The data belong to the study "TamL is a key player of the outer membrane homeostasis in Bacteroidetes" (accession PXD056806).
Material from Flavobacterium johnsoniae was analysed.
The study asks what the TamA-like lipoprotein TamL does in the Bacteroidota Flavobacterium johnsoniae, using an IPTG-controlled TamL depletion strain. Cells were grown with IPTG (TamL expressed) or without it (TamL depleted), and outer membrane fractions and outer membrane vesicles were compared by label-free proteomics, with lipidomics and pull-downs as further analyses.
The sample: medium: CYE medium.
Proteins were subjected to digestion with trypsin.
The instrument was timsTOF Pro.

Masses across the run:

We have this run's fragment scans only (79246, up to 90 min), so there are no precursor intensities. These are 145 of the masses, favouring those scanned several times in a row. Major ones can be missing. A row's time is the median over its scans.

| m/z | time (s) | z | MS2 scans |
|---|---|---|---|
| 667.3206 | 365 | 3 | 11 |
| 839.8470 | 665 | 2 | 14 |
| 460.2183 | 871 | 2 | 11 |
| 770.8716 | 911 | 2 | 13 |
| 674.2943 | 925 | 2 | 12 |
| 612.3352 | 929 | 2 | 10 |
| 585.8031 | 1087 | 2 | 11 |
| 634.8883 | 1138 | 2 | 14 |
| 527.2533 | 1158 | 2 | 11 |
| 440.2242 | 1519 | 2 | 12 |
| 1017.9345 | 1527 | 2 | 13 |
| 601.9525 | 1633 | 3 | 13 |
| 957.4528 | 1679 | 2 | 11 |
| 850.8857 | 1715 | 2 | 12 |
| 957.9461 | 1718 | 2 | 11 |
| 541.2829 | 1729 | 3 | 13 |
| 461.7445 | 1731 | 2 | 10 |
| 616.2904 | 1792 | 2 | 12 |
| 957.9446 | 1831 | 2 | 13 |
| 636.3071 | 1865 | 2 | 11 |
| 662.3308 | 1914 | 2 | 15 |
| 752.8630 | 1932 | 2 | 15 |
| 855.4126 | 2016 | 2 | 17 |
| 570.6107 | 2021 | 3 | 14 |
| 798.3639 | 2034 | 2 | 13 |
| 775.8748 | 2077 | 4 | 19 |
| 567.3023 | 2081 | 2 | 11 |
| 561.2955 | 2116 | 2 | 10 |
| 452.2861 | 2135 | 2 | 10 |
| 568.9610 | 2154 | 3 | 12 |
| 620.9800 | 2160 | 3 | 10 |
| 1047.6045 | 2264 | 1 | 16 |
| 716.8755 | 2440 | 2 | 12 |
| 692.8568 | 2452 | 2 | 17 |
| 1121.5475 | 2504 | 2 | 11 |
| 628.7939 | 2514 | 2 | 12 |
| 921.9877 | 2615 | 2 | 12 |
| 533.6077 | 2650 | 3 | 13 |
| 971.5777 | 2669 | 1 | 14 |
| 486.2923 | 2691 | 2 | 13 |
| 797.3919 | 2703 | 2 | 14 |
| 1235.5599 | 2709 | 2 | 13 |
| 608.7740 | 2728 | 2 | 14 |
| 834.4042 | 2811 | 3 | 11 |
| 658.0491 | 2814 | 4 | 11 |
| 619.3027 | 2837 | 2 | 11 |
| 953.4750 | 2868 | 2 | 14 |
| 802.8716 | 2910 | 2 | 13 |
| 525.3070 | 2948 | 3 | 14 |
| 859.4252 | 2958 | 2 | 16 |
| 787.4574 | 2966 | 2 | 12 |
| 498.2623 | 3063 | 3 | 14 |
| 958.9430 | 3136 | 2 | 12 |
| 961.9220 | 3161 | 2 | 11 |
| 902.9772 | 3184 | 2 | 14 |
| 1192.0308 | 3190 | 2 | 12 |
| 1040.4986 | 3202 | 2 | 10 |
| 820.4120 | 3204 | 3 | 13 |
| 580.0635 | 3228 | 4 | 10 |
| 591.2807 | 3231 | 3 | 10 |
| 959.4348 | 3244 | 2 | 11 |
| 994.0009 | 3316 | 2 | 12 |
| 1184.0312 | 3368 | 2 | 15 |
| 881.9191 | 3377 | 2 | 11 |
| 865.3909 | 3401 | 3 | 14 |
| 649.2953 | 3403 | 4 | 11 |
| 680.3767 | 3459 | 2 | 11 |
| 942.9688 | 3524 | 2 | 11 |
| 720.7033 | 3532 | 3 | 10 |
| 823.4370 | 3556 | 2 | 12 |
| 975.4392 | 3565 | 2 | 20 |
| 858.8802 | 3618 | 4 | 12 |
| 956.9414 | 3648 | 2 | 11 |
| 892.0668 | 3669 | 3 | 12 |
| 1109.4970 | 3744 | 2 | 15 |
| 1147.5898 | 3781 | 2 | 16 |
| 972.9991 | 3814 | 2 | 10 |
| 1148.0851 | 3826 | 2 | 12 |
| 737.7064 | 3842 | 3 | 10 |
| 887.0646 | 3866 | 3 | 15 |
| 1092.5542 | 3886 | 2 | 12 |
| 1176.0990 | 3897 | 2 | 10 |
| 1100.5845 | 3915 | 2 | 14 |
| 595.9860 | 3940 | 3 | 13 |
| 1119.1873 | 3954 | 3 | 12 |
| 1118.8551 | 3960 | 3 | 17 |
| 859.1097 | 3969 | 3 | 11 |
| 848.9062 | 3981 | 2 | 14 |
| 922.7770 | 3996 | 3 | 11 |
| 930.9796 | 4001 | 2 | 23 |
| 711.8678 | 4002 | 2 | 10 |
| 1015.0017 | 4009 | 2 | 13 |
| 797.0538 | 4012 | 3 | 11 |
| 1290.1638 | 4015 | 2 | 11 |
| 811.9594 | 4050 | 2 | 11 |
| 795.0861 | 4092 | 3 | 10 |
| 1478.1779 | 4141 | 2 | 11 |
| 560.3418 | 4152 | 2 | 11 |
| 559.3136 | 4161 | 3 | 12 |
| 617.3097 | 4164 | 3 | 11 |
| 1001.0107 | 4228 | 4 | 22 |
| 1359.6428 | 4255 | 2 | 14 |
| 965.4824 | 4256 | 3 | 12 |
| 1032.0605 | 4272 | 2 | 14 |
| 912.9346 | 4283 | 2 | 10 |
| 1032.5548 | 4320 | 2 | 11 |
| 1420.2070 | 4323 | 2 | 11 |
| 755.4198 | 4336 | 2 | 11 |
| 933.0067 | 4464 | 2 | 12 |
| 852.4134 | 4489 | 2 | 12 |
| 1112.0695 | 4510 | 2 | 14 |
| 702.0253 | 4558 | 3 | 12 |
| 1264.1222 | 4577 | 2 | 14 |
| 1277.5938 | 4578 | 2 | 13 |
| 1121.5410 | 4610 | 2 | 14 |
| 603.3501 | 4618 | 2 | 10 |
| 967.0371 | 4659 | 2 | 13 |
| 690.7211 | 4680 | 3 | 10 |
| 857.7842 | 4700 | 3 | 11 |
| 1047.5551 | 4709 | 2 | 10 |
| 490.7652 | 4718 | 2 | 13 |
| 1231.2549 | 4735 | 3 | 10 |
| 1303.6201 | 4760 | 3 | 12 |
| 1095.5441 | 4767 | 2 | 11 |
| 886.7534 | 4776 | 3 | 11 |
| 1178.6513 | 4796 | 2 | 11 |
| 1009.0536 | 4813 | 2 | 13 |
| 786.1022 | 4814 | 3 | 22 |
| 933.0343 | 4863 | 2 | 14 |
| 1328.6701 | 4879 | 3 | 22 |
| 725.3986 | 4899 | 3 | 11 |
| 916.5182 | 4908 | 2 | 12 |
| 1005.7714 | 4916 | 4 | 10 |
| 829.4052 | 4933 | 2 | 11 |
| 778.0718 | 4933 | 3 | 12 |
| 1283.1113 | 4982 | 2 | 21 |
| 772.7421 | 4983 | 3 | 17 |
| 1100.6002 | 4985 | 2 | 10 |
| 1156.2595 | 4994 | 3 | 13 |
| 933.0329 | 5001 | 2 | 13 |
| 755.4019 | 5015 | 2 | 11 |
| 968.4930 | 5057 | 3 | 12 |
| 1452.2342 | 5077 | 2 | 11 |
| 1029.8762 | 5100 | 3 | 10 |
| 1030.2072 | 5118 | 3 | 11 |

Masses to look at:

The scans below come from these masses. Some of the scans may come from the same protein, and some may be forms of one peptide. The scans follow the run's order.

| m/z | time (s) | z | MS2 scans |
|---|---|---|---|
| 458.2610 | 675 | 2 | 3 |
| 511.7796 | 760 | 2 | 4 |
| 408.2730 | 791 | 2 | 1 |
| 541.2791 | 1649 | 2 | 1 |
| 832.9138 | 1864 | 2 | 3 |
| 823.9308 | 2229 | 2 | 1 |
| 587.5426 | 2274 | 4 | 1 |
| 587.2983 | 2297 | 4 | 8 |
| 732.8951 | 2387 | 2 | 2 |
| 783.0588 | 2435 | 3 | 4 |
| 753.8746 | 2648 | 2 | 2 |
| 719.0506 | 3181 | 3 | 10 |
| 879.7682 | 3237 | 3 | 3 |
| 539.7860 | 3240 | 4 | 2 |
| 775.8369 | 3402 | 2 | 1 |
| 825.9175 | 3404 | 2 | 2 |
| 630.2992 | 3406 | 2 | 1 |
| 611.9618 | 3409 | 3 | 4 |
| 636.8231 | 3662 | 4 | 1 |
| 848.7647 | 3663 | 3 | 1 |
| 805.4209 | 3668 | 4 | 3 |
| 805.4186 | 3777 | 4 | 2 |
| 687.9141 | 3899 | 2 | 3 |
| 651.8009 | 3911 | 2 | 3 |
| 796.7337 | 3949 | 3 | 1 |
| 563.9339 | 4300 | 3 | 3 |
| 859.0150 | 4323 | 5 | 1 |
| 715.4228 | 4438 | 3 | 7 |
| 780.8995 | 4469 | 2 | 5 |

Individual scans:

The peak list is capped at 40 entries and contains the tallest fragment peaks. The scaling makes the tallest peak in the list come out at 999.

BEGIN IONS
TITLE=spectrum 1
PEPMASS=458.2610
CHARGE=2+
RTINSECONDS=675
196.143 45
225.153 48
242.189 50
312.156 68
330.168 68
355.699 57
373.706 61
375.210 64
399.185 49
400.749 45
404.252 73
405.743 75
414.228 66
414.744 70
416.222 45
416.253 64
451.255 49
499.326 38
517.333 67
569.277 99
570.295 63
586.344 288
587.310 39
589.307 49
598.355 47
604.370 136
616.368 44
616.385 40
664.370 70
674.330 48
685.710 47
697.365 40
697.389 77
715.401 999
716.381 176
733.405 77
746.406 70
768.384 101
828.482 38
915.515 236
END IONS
Top candidate: SLE(-h2o)SLKEK [85%]; else something unlisted [15%]
From: Chemotaxis protein MotB (SAMN05444388_11065, A0A1M5SNU0)
Ion assignments:
312.156	b(3)
399.185	b(4)
404.252	y(3)
405.743	y(7)-H2O++
414.744	y(7)++
499.326	y(4)-H2O
517.333	y(4)
604.370	y(5)
697.389	y(6)-H2O
715.401	y(6)
828.482	y(7)
915.515	precursor

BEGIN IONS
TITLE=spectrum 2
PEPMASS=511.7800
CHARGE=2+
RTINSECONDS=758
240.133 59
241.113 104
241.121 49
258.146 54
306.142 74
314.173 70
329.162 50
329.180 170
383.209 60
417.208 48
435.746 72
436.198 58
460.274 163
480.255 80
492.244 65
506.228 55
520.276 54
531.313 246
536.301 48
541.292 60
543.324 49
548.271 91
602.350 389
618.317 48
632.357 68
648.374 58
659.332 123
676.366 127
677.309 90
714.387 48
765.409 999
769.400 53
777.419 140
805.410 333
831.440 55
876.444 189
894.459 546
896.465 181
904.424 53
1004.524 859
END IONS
Top candidate: KEYAALEAK [99%]
From: Chemotaxis protein MotB (SAMN05444388_11065, A0A1M5SNU0)
Ion assignments:
240.133	b(2)-H2O
241.121	b(2)-NH3
258.146	b(2)
306.142	int. YAA
314.173	int. ALE
329.180	y(3)-H2O
383.209	y(7)++
460.274	y(4)
492.244	b(4)
531.313	y(5)
602.350	y(6)
648.374	a(6)
659.332	b(6)-NH3
676.366	b(6)
765.409	y(7)
805.410	b(7)
876.444	b(8)
894.459	y(8)

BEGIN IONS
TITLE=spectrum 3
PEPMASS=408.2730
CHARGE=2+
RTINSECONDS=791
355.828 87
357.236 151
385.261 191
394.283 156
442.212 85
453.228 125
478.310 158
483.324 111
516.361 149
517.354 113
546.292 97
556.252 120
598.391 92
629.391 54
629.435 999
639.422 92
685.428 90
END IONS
Top candidate: SVLAKVAK [90%]
From: Chemotaxis protein MotB (SAMN05444388_11065, A0A1M5SNU0)
Ion assignments:
598.391	b(6)
629.435	y(6)

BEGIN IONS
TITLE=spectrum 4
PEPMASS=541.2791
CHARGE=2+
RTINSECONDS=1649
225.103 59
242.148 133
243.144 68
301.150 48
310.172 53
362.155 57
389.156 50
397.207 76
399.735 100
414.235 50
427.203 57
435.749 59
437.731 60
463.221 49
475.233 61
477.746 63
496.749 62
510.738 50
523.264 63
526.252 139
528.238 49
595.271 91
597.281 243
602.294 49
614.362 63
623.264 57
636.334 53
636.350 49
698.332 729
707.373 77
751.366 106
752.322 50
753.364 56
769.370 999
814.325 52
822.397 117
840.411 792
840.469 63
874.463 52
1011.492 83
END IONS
Top candidate: AGLAATAESYK [99%]
From: Chemotaxis protein MotB (SAMN05444388_11065, A0A1M5SNU0)
Ion assignments:
242.148	b(3)
310.172	y(2)
397.207	y(3)
496.749	y(10)-H2O++
526.252	y(4)
597.281	y(5)
698.332	y(6)
751.366	y(7)-H2O
769.370	y(7)
822.397	y(8)-H2O
840.411	y(8)

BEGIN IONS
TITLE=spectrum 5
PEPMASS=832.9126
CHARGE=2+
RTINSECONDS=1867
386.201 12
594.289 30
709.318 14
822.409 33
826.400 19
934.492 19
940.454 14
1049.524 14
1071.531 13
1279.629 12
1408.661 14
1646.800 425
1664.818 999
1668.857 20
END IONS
Top candidate: QKETQ(deam)DLLNSC(cam)TVK [80%]; else QKETQDLLN(deam)SC(cam)TVK [10%]
From: Chemotaxis protein MotB (SAMN05444388_11065, A0A1M5SNU0)
Ion assignments for the first candidate:
386.201	b(3)
594.289	y(5)
826.400	b(7)-H2O
934.492	y(8)
940.454	b(8)-NH3
1049.524	y(9)
1071.531	b(9)
1279.629	y(11)
1408.661	y(12)
1664.818	precursor

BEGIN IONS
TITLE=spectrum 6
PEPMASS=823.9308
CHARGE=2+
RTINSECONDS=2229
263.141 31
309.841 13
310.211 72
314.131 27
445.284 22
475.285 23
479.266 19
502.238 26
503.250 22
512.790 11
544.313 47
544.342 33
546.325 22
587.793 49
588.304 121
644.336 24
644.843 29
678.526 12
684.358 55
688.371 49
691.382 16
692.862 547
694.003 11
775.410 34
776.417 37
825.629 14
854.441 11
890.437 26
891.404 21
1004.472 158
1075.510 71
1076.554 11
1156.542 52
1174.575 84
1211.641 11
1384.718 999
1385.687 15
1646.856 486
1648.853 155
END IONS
Top candidate: YVPLVANDSAENKAR [99%]
From: Chemotaxis protein MotB (SAMN05444388_11065, A0A1M5SNU0)
Ion assignments:
263.141	b(2)
310.211	int. VPL
587.793	y(11)++
644.336	y(12)++
644.843	y(12)++ isotope
684.358	y(13)-NH3++
688.371	y(6)
692.862	y(13)++
775.410	y(7)
854.441	b(8)-H2O
890.437	y(8)
1004.472	y(9)
1075.510	y(10)
1174.575	y(11)
1384.718	y(13)
1646.856	precursor

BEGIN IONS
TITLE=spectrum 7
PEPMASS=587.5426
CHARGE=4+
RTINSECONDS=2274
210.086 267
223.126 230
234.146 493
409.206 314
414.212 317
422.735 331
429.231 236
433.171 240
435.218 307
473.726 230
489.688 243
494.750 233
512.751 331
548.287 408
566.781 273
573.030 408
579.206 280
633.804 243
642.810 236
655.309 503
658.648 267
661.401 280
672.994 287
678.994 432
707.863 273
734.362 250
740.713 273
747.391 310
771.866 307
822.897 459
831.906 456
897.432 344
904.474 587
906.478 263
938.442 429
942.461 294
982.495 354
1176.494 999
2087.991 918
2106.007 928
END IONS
Top candidate: AGLAATAESYKQHN(deam)QDLINSSK [60%]; else AGLAATAESYKQ(deam)HNQDLINSSK [25%]; else something unlisted [15%]
From: Chemotaxis protein MotB (SAMN05444388_11065, A0A1M5SNU0)
Ion assignments for the first candidate:
234.146	y(2)
435.218	y(4)
633.804	y(11)-H2O++
642.810	y(11)++
655.309	y(17)+++
678.994	y(18)+++
734.362	b(21)+++
822.897	y(14)-H2O++
831.906	y(14)++
904.474	y(8)
2087.991	y(19)-H2O
2106.007	y(19)

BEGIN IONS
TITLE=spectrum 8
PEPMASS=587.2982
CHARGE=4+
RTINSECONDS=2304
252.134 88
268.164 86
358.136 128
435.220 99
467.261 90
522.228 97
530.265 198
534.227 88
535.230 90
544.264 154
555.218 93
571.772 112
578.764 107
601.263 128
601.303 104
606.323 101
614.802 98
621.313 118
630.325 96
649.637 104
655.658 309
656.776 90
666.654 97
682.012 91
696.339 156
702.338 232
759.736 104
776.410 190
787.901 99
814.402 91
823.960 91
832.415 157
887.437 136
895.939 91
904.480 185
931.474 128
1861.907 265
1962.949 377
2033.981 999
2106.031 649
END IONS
Against scan 4, the neutral mass is about 1264.62 Da heavier. Moved by the same mass: scan 4's y(5) to 1861.907 (y(16) here), y(6) to 1962.949 (y(17) here), y(7) to 2033.981 (y(18) here).
Top candidate: AGLAATAESYKQHNQDLINSSK [90%]
From: Chemotaxis protein MotB (SAMN05444388_11065, A0A1M5SNU0)
Ion assignments:
358.136	int. NQD
435.220	y(4)
467.261	b(6)-H2O
621.313	y(16)+++
702.338	y(19)+++
776.410	y(7)
787.901	y(13)++
887.437	y(8)-NH3
895.939	y(15)++
904.480	y(8)
931.474	y(16)++
1861.907	y(16)
1962.949	y(17)
2033.981	y(18)

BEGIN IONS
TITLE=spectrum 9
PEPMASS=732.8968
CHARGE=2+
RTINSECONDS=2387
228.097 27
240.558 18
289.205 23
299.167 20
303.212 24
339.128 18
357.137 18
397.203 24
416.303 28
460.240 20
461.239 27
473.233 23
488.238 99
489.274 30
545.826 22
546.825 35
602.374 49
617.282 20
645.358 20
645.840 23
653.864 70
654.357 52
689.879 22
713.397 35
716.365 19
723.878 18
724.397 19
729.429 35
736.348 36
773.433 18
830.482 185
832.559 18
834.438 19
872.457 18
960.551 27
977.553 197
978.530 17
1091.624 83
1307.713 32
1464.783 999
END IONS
Top candidate: SASEIFTQNALRK [99%]
From: Uncharacterized protein (Fjoh_0752, A5FLY0)
Ion assignments:
228.097	b(3)-H2O
303.212	y(2)
357.137	b(4)-H2O
416.303	y(3)
460.240	a(5)
488.238	b(5)
489.274	y(8)++
545.826	y(9)++
617.282	b(6)-H2O
645.358	y(11)-NH3++
653.864	y(11)++
723.878	precursor-H2O++
729.429	y(6)
736.348	b(7)
830.482	y(7)
977.553	y(8)
1464.783	precursor

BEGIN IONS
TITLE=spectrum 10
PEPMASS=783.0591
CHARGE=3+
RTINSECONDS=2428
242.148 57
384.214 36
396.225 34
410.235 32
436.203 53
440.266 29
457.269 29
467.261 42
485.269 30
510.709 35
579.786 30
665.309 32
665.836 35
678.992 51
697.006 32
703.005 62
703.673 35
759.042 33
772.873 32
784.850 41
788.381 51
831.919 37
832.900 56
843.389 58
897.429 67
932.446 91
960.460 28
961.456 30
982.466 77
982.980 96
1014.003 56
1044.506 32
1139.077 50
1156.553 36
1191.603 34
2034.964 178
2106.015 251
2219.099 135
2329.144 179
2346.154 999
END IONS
Compared with scan 8, this peptide measures about 0.99 Da heavier. Shifted by that mass, divided by the ion's charge: scan 8's y(4) to 436.203, y(13)++ to 788.381, y(18) to 2034.964.
Top candidate: AGLAATAESYKQHNQDLIN(deam)SSK [95%]
From: Chemotaxis protein MotB (SAMN05444388_11065, A0A1M5SNU0)
Ion assignments:
242.148	b(3)
436.203	y(4)
467.261	b(6)-H2O
485.269	b(6)
788.381	y(13)++
831.919	y(14)++
843.389	b(16)++
982.466	y(17)++
1014.003	b(19)++
1044.506	y(19)-H2O++
1156.553	y(10)
1191.603	b(12)
2034.964	y(18)
2106.015	y(19)
2219.099	y(20)

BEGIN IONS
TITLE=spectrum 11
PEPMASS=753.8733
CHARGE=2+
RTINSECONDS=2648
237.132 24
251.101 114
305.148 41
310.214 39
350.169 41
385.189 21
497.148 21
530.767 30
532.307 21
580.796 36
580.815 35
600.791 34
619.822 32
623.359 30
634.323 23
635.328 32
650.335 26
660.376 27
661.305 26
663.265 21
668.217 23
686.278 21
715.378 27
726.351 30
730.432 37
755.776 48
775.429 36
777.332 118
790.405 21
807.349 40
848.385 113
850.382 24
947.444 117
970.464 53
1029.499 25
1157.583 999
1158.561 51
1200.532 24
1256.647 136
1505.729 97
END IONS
Top candidate: SYVPLVANDSAENK [90%]
From: Chemotaxis protein MotB (SAMN05444388_11065, A0A1M5SNU0)
Ion assignments:
251.101	b(2)
310.214	int. VPL
350.169	b(3)
530.767	y(10)++
619.822	y(12)-H2O++
777.332	y(7)
848.385	y(8)
947.444	y(9)
1029.499	b(10)-NH3
1157.583	y(11)
1256.647	y(12)

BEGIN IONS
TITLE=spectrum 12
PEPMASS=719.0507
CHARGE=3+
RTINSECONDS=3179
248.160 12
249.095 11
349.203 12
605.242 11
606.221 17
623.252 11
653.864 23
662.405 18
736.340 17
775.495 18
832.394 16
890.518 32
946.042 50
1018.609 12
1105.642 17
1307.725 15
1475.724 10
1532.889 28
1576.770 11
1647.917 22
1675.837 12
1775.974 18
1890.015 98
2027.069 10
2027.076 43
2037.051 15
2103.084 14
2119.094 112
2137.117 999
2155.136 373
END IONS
Top candidate: QHNQDLINSSKDLTVLTTK [99%]
From: Chemotaxis protein MotB (SAMN05444388_11065, A0A1M5SNU0)
Ion assignments:
248.160	y(2)
249.095	b(2)-NH3
605.242	b(5)-H2O
606.221	b(5)-NH3
623.252	b(5)
653.864	y(12)++
662.405	y(6)
736.340	b(6)
775.495	y(7)
832.394	b(7)-NH3
890.518	y(8)
1018.609	y(9)
1105.642	y(10)
1475.724	b(13)-H2O
1532.889	y(14)
1576.770	b(14)-H2O
1647.917	y(15)
1675.837	b(15)-H2O
1775.974	y(16)
1890.015	y(17)
2027.076	y(18)
2155.136	precursor

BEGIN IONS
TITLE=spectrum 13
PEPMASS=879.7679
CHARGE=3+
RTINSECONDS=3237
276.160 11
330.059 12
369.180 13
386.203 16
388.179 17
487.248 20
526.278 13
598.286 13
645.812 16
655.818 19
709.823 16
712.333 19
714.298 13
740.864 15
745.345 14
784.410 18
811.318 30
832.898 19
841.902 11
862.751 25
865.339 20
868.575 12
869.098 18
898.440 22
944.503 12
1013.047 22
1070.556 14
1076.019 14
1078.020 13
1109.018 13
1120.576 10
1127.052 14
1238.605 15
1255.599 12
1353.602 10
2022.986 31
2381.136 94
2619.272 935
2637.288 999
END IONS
Top candidate: QKETQDLLNSC(cam)TVKLNSC(cam)LEEK [90%]
From: Chemotaxis protein MotB (SAMN05444388_11065, A0A1M5SNU0)
Ion assignments:
276.160	y(2)
369.180	b(3)-NH3
386.203	b(3)
388.179	y(3)-NH3
487.248	b(4)
598.286	b(5)-NH3
709.823	b(12)++
712.333	b(6)-H2O
740.864	y(12)++
832.898	y(14)-NH3++
1070.556	b(9)
1076.019	y(18)++
1120.576	y(9)
2022.986	y(17)
2381.136	y(20)
2637.288	precursor

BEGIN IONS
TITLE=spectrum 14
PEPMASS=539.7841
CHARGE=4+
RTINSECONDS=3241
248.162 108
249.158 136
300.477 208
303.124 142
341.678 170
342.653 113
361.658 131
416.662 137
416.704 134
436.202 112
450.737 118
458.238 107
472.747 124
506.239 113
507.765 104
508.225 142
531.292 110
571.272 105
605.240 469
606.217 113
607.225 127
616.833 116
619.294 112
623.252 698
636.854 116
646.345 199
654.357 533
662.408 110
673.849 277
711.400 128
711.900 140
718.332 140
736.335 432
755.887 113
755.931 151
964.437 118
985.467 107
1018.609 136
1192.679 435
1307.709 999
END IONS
Against scan 12, this peptide measures about 0.98 Da heavier. Recurring here: scan 12's b(5), b(6), y(2), y(6) and y(9). Moved by the same mass, divided by the ion's charge: scan 12's y(12)++ to 654.357.
Top candidate: QHNQDLIN(deam)SSKDLTVLTTK [90%]
From: Chemotaxis protein MotB (SAMN05444388_11065, A0A1M5SNU0)
Ion assignments:
248.162	y(2)
303.124	b(5)-H2O++
416.704	b(7)-NH3++
508.225	b(4)
605.240	b(5)-H2O
623.252	b(5)
654.357	y(12)++
662.408	y(6)
718.332	b(6)-H2O
736.335	b(6)
964.437	b(8)
1018.609	y(9)
1192.679	y(11)
1307.709	y(12)

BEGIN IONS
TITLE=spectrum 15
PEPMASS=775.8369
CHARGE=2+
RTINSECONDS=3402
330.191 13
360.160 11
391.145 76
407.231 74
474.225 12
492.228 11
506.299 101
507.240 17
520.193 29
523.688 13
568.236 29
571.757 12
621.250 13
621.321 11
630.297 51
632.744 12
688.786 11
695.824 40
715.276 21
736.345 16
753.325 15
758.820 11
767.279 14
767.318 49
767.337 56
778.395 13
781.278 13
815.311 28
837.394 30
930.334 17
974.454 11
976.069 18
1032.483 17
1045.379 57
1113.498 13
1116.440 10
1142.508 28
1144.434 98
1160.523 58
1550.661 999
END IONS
Top candidate: C(cam)MVEGHTDDVPYK [99%]
From: Chemotaxis protein MotB (SAMN05444388_11065, A0A1M5SNU0)
Ion assignments:
360.160	y(6)-NH3++
391.145	b(3)
407.231	y(3)
506.299	y(4)
507.240	y(9)-H2O++
520.193	b(4)
571.757	y(10)-H2O++
621.250	b(11)++
621.321	y(5)
630.297	y(11)++
695.824	y(12)++
736.345	y(6)
767.318	precursor-NH3++
815.311	b(7)
837.394	y(7)
930.334	b(8)
974.454	y(8)
1045.379	b(9)
1116.440	a(10)
1142.508	y(10)-H2O
1144.434	b(10)
1160.523	y(10)
1550.661	precursor

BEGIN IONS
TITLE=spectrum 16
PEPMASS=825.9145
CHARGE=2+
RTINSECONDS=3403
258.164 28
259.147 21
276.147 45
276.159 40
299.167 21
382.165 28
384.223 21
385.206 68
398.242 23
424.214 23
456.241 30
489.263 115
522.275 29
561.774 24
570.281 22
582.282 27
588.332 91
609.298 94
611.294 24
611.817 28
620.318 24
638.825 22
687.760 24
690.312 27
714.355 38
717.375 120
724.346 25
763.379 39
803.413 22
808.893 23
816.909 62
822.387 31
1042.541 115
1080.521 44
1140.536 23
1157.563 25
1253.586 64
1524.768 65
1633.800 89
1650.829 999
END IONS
Top candidate: GAVGIND(-h2o)PDIEVNVEK [30%]; else something unlisted [70%]
From: Chemotaxis protein MotB (SAMN05444388_11065, A0A1M5SNU0), if the peptide is right
Ion assignments:
276.159	y(2)
384.223	int. VGIN
398.242	b(5)
456.241	int. IEVN
489.263	y(4)
561.774	y(10)-NH3++
570.281	y(10)++
588.332	y(5)
609.298	b(7)
717.375	y(6)
816.909	precursor-H2O++
1042.541	y(9)
1253.586	y(11)
1650.829	precursor

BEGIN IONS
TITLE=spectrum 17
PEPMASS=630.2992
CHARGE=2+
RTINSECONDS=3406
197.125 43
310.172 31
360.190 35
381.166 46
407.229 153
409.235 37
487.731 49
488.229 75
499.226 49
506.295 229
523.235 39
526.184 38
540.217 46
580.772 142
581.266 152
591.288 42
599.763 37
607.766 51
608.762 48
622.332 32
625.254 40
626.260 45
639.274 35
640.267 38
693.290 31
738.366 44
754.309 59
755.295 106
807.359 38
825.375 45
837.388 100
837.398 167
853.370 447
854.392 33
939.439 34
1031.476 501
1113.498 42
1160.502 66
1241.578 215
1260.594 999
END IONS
Against scan 15, this peptide measures about 291.08 Da lighter. The peaks in common include that scan's y(3), y(4), y(7) and y(10). Shifted by that mass: scan 15's b(8) to 639.274 (b(6) here), b(9) to 754.309 (b(7) here), b(10) to 853.370 (b(8) here).
Top candidate: VEGHTDDVPYK [99%]
From: Chemotaxis protein MotB (SAMN05444388_11065, A0A1M5SNU0)
Ion assignments:
310.172	y(2)
360.190	int. VPY
407.229	y(3)
487.731	y(8)++
506.295	y(4)
580.772	y(10)++
639.274	b(6)
754.309	b(7)
825.375	a(8)
837.398	y(7)
853.370	b(8)
1031.476	y(9)
1113.498	b(10)
1160.502	y(10)

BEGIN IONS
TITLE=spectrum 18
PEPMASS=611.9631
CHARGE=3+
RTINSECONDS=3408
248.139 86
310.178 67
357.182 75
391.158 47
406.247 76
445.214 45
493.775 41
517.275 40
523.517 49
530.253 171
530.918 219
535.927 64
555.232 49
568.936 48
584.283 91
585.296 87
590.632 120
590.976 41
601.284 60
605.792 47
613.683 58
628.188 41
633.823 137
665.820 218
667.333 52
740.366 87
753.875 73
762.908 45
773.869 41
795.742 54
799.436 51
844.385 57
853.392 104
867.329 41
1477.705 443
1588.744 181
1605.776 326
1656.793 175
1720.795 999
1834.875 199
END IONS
Top candidate: IDQFYDM(ox)IEKEMKK [98%]
From: Chemotaxis protein MotB (SAMN05444388_11065, A0A1M5SNU0)
Ion assignments:
357.182	b(3)
391.158	int. DQF
406.247	y(3)
517.275	y(4)-H2O
535.927	y(12)+++
584.283	y(9)++
590.632	precursor-CH4SO+++
633.823	y(10)-CH4SO++
665.820	y(10)++
844.385	b(13)++
1477.705	y(11)
1588.744	y(12)-NH3
1605.776	y(12)
1656.793	y(13)-CH4SO
1720.795	y(13)

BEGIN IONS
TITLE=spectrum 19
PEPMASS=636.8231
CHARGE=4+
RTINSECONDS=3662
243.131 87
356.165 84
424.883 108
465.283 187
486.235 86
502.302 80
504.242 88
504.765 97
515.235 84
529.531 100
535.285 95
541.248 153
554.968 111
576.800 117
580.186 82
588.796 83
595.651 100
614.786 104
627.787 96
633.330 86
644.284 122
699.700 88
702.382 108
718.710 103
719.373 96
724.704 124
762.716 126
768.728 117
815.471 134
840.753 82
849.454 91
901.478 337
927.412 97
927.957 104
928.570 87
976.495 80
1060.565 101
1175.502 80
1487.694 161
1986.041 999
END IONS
Top candidate: EIMGQGQQTYTHLELLAEAQKR [90%]
From: Uncharacterized protein (Fjoh_0752, A5FLY0)
Ion assignments:
243.131	b(2)
356.165	b(3)-H2O
502.302	y(4)
541.248	b(5)-H2O
702.382	y(6)
815.471	y(7)
928.570	y(8)
1487.694	b(13)
1986.041	y(17)

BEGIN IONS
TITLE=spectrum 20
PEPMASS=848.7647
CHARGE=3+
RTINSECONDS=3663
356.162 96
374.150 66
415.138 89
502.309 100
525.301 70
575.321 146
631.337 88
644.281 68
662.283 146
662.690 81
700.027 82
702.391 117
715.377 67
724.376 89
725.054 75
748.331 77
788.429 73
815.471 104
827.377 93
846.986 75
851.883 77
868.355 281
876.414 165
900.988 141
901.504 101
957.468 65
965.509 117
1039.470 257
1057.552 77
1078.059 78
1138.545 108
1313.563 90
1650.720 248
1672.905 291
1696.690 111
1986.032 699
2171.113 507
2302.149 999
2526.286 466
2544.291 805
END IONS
The same neutral mass as scan 19, in a different charge state and at about the same time. The peaks in common include scan 19's y(4), y(6), y(7) and y(17).
Top candidate: EIMGQGQQTYTHLELLAEAQKR [90%]
From: Uncharacterized protein (Fjoh_0752, A5FLY0)
Ion assignments:
356.162	b(3)-H2O
374.150	int. MGQG
502.309	y(4)
702.391	y(6)
724.376	y(19)+++
815.471	y(7)
900.988	y(15)++
957.468	b(17)++
1057.552	y(18)++
1672.905	y(14)
1986.032	y(17)
2171.113	y(19)
2302.149	y(20)
2544.291	precursor

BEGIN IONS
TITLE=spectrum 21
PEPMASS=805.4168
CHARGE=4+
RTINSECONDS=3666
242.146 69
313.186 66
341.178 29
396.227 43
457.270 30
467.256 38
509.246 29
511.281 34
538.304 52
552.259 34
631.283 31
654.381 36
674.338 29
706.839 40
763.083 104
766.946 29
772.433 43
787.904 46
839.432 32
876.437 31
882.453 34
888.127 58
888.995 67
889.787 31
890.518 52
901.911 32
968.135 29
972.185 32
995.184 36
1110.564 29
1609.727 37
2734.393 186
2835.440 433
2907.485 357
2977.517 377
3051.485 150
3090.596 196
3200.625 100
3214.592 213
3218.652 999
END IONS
Top candidate: AGLAATAESYKQHNQ(deam)DLINSSKDLTVLTTK [35%]; else AGLAATAESYKQHN(deam)QDLINSSKDLTVLTTK [25%]; else AGLAATAESYKQ(deam)HNQDLINSSKDLTVLTTK [15%]; else AGLAATAESYKQHNQDLINSSKDLTVLTTK with an M+1 precursor [5%]; else something unlisted [20%]
From: Chemotaxis protein MotB (SAMN05444388_11065, A0A1M5SNU0)
Ion assignments for the first candidate:
313.186	b(4)
467.256	b(6)-H2O
538.304	b(7)-H2O
766.946	y(14)++
890.518	y(8)
2734.393	y(24)
2835.440	y(25)
2977.517	y(27)
3090.596	y(28)
3218.652	precursor

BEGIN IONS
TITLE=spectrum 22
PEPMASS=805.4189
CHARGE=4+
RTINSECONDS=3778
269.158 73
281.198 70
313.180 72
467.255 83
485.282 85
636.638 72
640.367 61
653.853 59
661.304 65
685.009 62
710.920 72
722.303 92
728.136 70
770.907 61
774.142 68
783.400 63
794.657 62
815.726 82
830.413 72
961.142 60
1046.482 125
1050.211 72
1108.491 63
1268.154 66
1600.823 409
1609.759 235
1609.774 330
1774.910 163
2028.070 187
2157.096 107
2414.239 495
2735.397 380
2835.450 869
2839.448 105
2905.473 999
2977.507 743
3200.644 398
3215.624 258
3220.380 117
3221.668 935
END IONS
Top candidate: unidentified

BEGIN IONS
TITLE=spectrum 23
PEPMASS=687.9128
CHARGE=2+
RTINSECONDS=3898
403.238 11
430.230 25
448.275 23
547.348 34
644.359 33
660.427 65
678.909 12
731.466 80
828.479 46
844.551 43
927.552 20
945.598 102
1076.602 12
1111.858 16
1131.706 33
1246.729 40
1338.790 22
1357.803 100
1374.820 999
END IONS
Top candidate: KDSVTLALVTSLK [99%]
From: Chemotaxis protein MotB (SAMN05444388_11065, A0A1M5SNU0)
Ion assignments:
430.230	b(4)
448.275	y(4)
547.348	y(5)
644.359	b(6)
660.427	y(6)
678.909	precursor-H2O++
731.466	y(7)
828.479	b(8)
844.551	y(8)
927.552	b(9)
945.598	y(9)
1131.706	y(11)
1246.729	y(12)
1374.820	precursor

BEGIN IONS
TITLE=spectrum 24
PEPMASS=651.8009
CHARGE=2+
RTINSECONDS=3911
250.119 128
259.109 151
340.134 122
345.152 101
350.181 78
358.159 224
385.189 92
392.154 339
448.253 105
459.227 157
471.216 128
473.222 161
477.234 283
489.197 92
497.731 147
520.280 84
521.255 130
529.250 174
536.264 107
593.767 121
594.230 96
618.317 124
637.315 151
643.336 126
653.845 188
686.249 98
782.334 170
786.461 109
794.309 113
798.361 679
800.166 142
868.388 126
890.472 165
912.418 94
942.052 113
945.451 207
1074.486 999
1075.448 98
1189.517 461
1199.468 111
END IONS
Top candidate: IDQ(deam)FYDMIEK [99%]
From: Chemotaxis protein MotB (SAMN05444388_11065, A0A1M5SNU0)
Ion assignments:
358.159	b(3)
473.222	y(7)++
489.197	int. DMIE
520.280	y(4)
798.361	y(6)
945.451	y(7)
1074.486	y(8)
1189.517	y(9)

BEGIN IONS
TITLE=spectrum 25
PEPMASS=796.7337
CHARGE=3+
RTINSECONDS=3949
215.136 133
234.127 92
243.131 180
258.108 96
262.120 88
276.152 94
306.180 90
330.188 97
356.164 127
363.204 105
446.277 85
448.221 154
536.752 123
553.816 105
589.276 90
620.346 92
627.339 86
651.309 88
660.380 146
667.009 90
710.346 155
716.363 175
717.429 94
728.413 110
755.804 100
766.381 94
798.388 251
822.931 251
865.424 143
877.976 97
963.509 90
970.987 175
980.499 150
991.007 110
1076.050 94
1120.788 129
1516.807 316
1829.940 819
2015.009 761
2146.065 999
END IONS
Relative to scan 20, the neutral mass is about 156.09 Da lighter. Shifted by that mass, divided by the ion's charge: scan 20's y(14) to 1516.807 (y(13) here), y(15)++ to 822.931 (y(14)++ here), y(17) to 1829.940 (y(16) here), y(19) to 2015.009 (y(18) here), y(20) to 2146.065 (y(19) here).
Top candidate: EIMGQGQQTYTHLELLAEAQK [90%]
From: Uncharacterized protein (Fjoh_0752, A5FLY0)
Ion assignments:
215.136	a(2)
243.131	b(2)
330.188	y(6)++
356.164	b(3)-H2O
822.931	y(14)++
865.424	b(15)++
970.987	y(17)-NH3++
1516.807	y(13)
1829.940	y(16)
2015.009	y(18)
2146.065	y(19)

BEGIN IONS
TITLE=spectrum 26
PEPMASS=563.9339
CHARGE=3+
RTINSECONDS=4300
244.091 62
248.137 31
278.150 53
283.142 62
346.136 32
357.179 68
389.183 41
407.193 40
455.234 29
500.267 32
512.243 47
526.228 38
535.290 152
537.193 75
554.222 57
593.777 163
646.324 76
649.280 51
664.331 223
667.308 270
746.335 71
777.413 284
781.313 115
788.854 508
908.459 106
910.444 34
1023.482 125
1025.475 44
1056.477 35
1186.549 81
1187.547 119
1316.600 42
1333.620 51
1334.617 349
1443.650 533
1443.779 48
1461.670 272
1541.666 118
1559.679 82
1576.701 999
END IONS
Relative to scan 18, this peptide measures about 144.09 Da lighter. Recurring here: scan 18's b(3). Moved by the same mass, divided by the ion's charge: that scan's y(9)++ to 512.243 (y(8)++ here), y(10)++ to 593.777 (y(9)++ here), y(11) to 1333.620 (y(10) here), y(12) to 1461.670 (y(11) here), y(13) to 1576.701 (y(12) here).
Top candidate: IDQFYDMIEKEMK [99%]
From: Chemotaxis protein MotB (SAMN05444388_11065, A0A1M5SNU0)
Ion assignments:
244.091	int. DQ
278.150	y(2)
357.179	b(3)
389.183	y(3)-H2O
407.193	y(3)
512.243	y(8)++
535.290	y(4)
554.222	int. DQFY
593.777	y(9)++
646.324	y(5)-H2O
664.331	y(5)
667.308	b(5)
777.413	y(6)
788.854	y(12)++
908.459	y(7)
1023.482	y(8)
1186.549	y(9)
1187.547	y(9) isotope
1316.600	y(10)-NH3
1333.620	y(10)
1443.650	y(11)-H2O
1461.670	y(11)
1559.679	y(12)-NH3
1576.701	y(12)

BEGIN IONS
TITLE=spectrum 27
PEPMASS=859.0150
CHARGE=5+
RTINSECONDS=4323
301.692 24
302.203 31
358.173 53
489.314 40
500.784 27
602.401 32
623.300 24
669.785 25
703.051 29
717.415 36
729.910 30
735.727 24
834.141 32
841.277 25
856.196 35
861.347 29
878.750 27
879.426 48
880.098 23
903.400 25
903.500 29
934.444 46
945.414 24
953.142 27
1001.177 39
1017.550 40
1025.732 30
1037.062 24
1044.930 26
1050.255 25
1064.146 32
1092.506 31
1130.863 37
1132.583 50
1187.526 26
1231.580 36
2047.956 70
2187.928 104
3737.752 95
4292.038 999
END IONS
Top candidate: VVNDKPDFEC(cam)MVEGHTDDVPYKSNGVILDNWDLSVKR [90%]
From: Chemotaxis protein MotB (SAMN05444388_11065, A0A1M5SNU0)
Ion assignments:
489.314	y(4)
602.401	y(5)
717.415	y(6)
903.500	y(7)
945.414	b(25)+++
953.142	y(25)+++
1017.550	y(8)
1044.930	b(18)++
1132.583	y(9)
1187.526	b(10)-NH3
2187.928	b(19)

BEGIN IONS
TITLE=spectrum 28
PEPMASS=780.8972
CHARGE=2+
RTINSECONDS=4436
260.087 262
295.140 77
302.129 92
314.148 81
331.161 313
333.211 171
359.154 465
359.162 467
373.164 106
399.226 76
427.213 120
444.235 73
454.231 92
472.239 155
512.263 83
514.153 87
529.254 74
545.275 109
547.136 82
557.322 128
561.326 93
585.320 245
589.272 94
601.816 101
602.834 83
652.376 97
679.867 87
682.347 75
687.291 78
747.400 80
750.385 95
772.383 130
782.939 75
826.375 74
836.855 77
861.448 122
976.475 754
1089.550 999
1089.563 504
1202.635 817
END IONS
Top candidate: SN(deam)GVILDNWDLSVK [98%]
From: Chemotaxis protein MotB (SAMN05444388_11065, A0A1M5SNU0)
Ion assignments:
260.087	b(3)
331.161	a(4)
333.211	y(3)
359.154	b(4)
454.231	b(5)-H2O
472.239	b(5)
545.275	y(9)++
561.326	y(5)
585.320	b(6)
601.816	y(10)++
679.867	y(12)++
682.347	b(7)-H2O
747.400	y(6)
772.383	precursor-NH3++
861.448	y(7)
976.475	y(8)
1089.563	y(9)
1202.635	y(10)

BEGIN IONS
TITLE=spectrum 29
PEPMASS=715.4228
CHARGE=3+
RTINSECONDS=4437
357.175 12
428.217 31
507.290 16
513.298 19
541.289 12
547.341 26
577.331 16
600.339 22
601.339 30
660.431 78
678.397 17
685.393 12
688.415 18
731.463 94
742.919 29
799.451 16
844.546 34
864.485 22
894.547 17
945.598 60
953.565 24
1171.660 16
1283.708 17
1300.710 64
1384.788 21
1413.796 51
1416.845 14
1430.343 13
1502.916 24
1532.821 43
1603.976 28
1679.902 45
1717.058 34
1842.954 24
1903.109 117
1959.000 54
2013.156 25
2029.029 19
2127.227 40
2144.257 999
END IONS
Relative to scan 23, this peptide measures about 769.44 Da heavier. Recurring here: that scan's y(5), y(6), y(7), y(8) and y(9). Shifted by that mass: scan 23's b(6) to 1413.796 (b(13) here).
Top candidate: LQDALTKKDSVTLALVTSLK [99%]
From: Chemotaxis protein MotB (SAMN05444388_11065, A0A1M5SNU0)
Ion assignments:
357.175	b(3)
428.217	b(4)
507.290	b(9)++
541.289	b(5)
547.341	y(5)
600.339	b(11)++
660.431	y(6)
731.463	y(7)
742.919	b(14)++
799.451	b(15)++
844.546	y(8)
894.547	y(17)++
945.598	y(9)
1283.708	b(12)-NH3
1300.710	b(12)
1413.796	b(13)
1502.916	y(14)
1603.976	y(15)
1717.058	y(16)
1903.109	y(18)
2013.156	y(19)-H2O
2144.257	precursor
Probable co-eluting peptide: LADYFVNDLNISYEIKPK/3 at m/z 714.71, with y(7) 864.485, y(14) 1679.902, y(15) 1842.954, y(17) 2029.029

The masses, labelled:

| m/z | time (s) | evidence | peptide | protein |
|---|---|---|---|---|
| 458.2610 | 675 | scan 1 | SLE(-h2o)SLKEK | Chemotaxis protein MotB (A0A1M5SNU0) |
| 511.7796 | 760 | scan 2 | KEYAALEAK | Chemotaxis protein MotB (A0A1M5SNU0) |
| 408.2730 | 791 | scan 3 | SVLAKVAK | Chemotaxis protein MotB (A0A1M5SNU0) |
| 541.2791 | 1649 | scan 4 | AGLAATAESYK | Chemotaxis protein MotB (A0A1M5SNU0) |
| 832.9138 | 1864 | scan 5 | QKETQ(deam)DLLNSC(cam)TVK (site uncertain) | Chemotaxis protein MotB (A0A1M5SNU0) |
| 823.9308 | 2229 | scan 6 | YVPLVANDSAENKAR | Chemotaxis protein MotB (A0A1M5SNU0) |
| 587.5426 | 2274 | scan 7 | AGLAATAESYKQHN(deam)QDLINSSK (site uncertain) | Chemotaxis protein MotB (A0A1M5SNU0) |
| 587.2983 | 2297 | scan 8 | AGLAATAESYKQHNQDLINSSK | Chemotaxis protein MotB (A0A1M5SNU0) |
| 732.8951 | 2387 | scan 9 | SASEIFTQNALRK | Uncharacterized protein (A5FLY0) |
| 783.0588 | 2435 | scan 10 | AGLAATAESYKQHNQDLIN(deam)SSK | Chemotaxis protein MotB (A0A1M5SNU0) |
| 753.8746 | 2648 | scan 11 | SYVPLVANDSAENK | Chemotaxis protein MotB (A0A1M5SNU0) |
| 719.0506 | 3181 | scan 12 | QHNQDLINSSKDLTVLTTK | Chemotaxis protein MotB (A0A1M5SNU0) |
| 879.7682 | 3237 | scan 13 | QKETQDLLNSC(cam)TVKLNSC(cam)LEEK | Chemotaxis protein MotB (A0A1M5SNU0) |
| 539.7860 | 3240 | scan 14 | QHNQDLIN(deam)SSKDLTVLTTK | Chemotaxis protein MotB (A0A1M5SNU0) |
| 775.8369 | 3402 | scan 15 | C(cam)MVEGHTDDVPYK | Chemotaxis protein MotB (A0A1M5SNU0) |
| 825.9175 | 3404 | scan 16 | GAVGIND(-h2o)PDIEVNVEK (only a guess) | Chemotaxis protein MotB (A0A1M5SNU0), if the peptide is right |
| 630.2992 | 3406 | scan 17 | VEGHTDDVPYK | Chemotaxis protein MotB (A0A1M5SNU0) |
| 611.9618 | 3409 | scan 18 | IDQFYDM(ox)IEKEMKK | Chemotaxis protein MotB (A0A1M5SNU0) |
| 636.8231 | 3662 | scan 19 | EIMGQGQQTYTHLELLAEAQKR | Uncharacterized protein (A5FLY0) |
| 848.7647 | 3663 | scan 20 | EIMGQGQQTYTHLELLAEAQKR | Uncharacterized protein (A5FLY0) |
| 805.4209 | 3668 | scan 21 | AGLAATAESYKQHNQ(deam)DLINSSKDLTVLTTK (modification uncertain) | Chemotaxis protein MotB (A0A1M5SNU0) |
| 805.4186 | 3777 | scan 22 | unassigned | - |
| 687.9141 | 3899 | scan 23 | KDSVTLALVTSLK | Chemotaxis protein MotB (A0A1M5SNU0) |
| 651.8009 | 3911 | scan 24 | IDQ(deam)FYDMIEK | Chemotaxis protein MotB (A0A1M5SNU0) |
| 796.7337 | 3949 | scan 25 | EIMGQGQQTYTHLELLAEAQK | Uncharacterized protein (A5FLY0) |
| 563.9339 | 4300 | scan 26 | IDQFYDMIEKEMK | Chemotaxis protein MotB (A0A1M5SNU0) |
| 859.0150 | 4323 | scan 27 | VVNDKPDFEC(cam)MVEGHTDDVPYKSNGVILDNWDLSVKR | Chemotaxis protein MotB (A0A1M5SNU0) |
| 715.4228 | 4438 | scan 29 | LQDALTKKDSVTLALVTSLK | Chemotaxis protein MotB (A0A1M5SNU0) |
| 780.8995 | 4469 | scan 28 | SN(deam)GVILDNWDLSVK | Chemotaxis protein MotB (A0A1M5SNU0) |

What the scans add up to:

- Scans 1, 2, 3, 4, 5, 6, 7, 8, 10, 11, 12, 13, 14, 15, 17, 18, 21, 23, 24, 26, 27, 28 and 29: 20 peptides of Chemotaxis protein MotB (SAMN05444388_11065, A0A1M5SNU0). These scans cover residues 21-81, 89-96, 103-122, 164-208, 234-249 and 261-274 of its 277 residues. Scan 16 may belong here too.
- Scans 9, 19, 20 and 25: 3 peptides of Uncharacterized protein (Fjoh_0752, A5FLY0). These scans cover residues 24-36 and 194-215 of its 291 residues.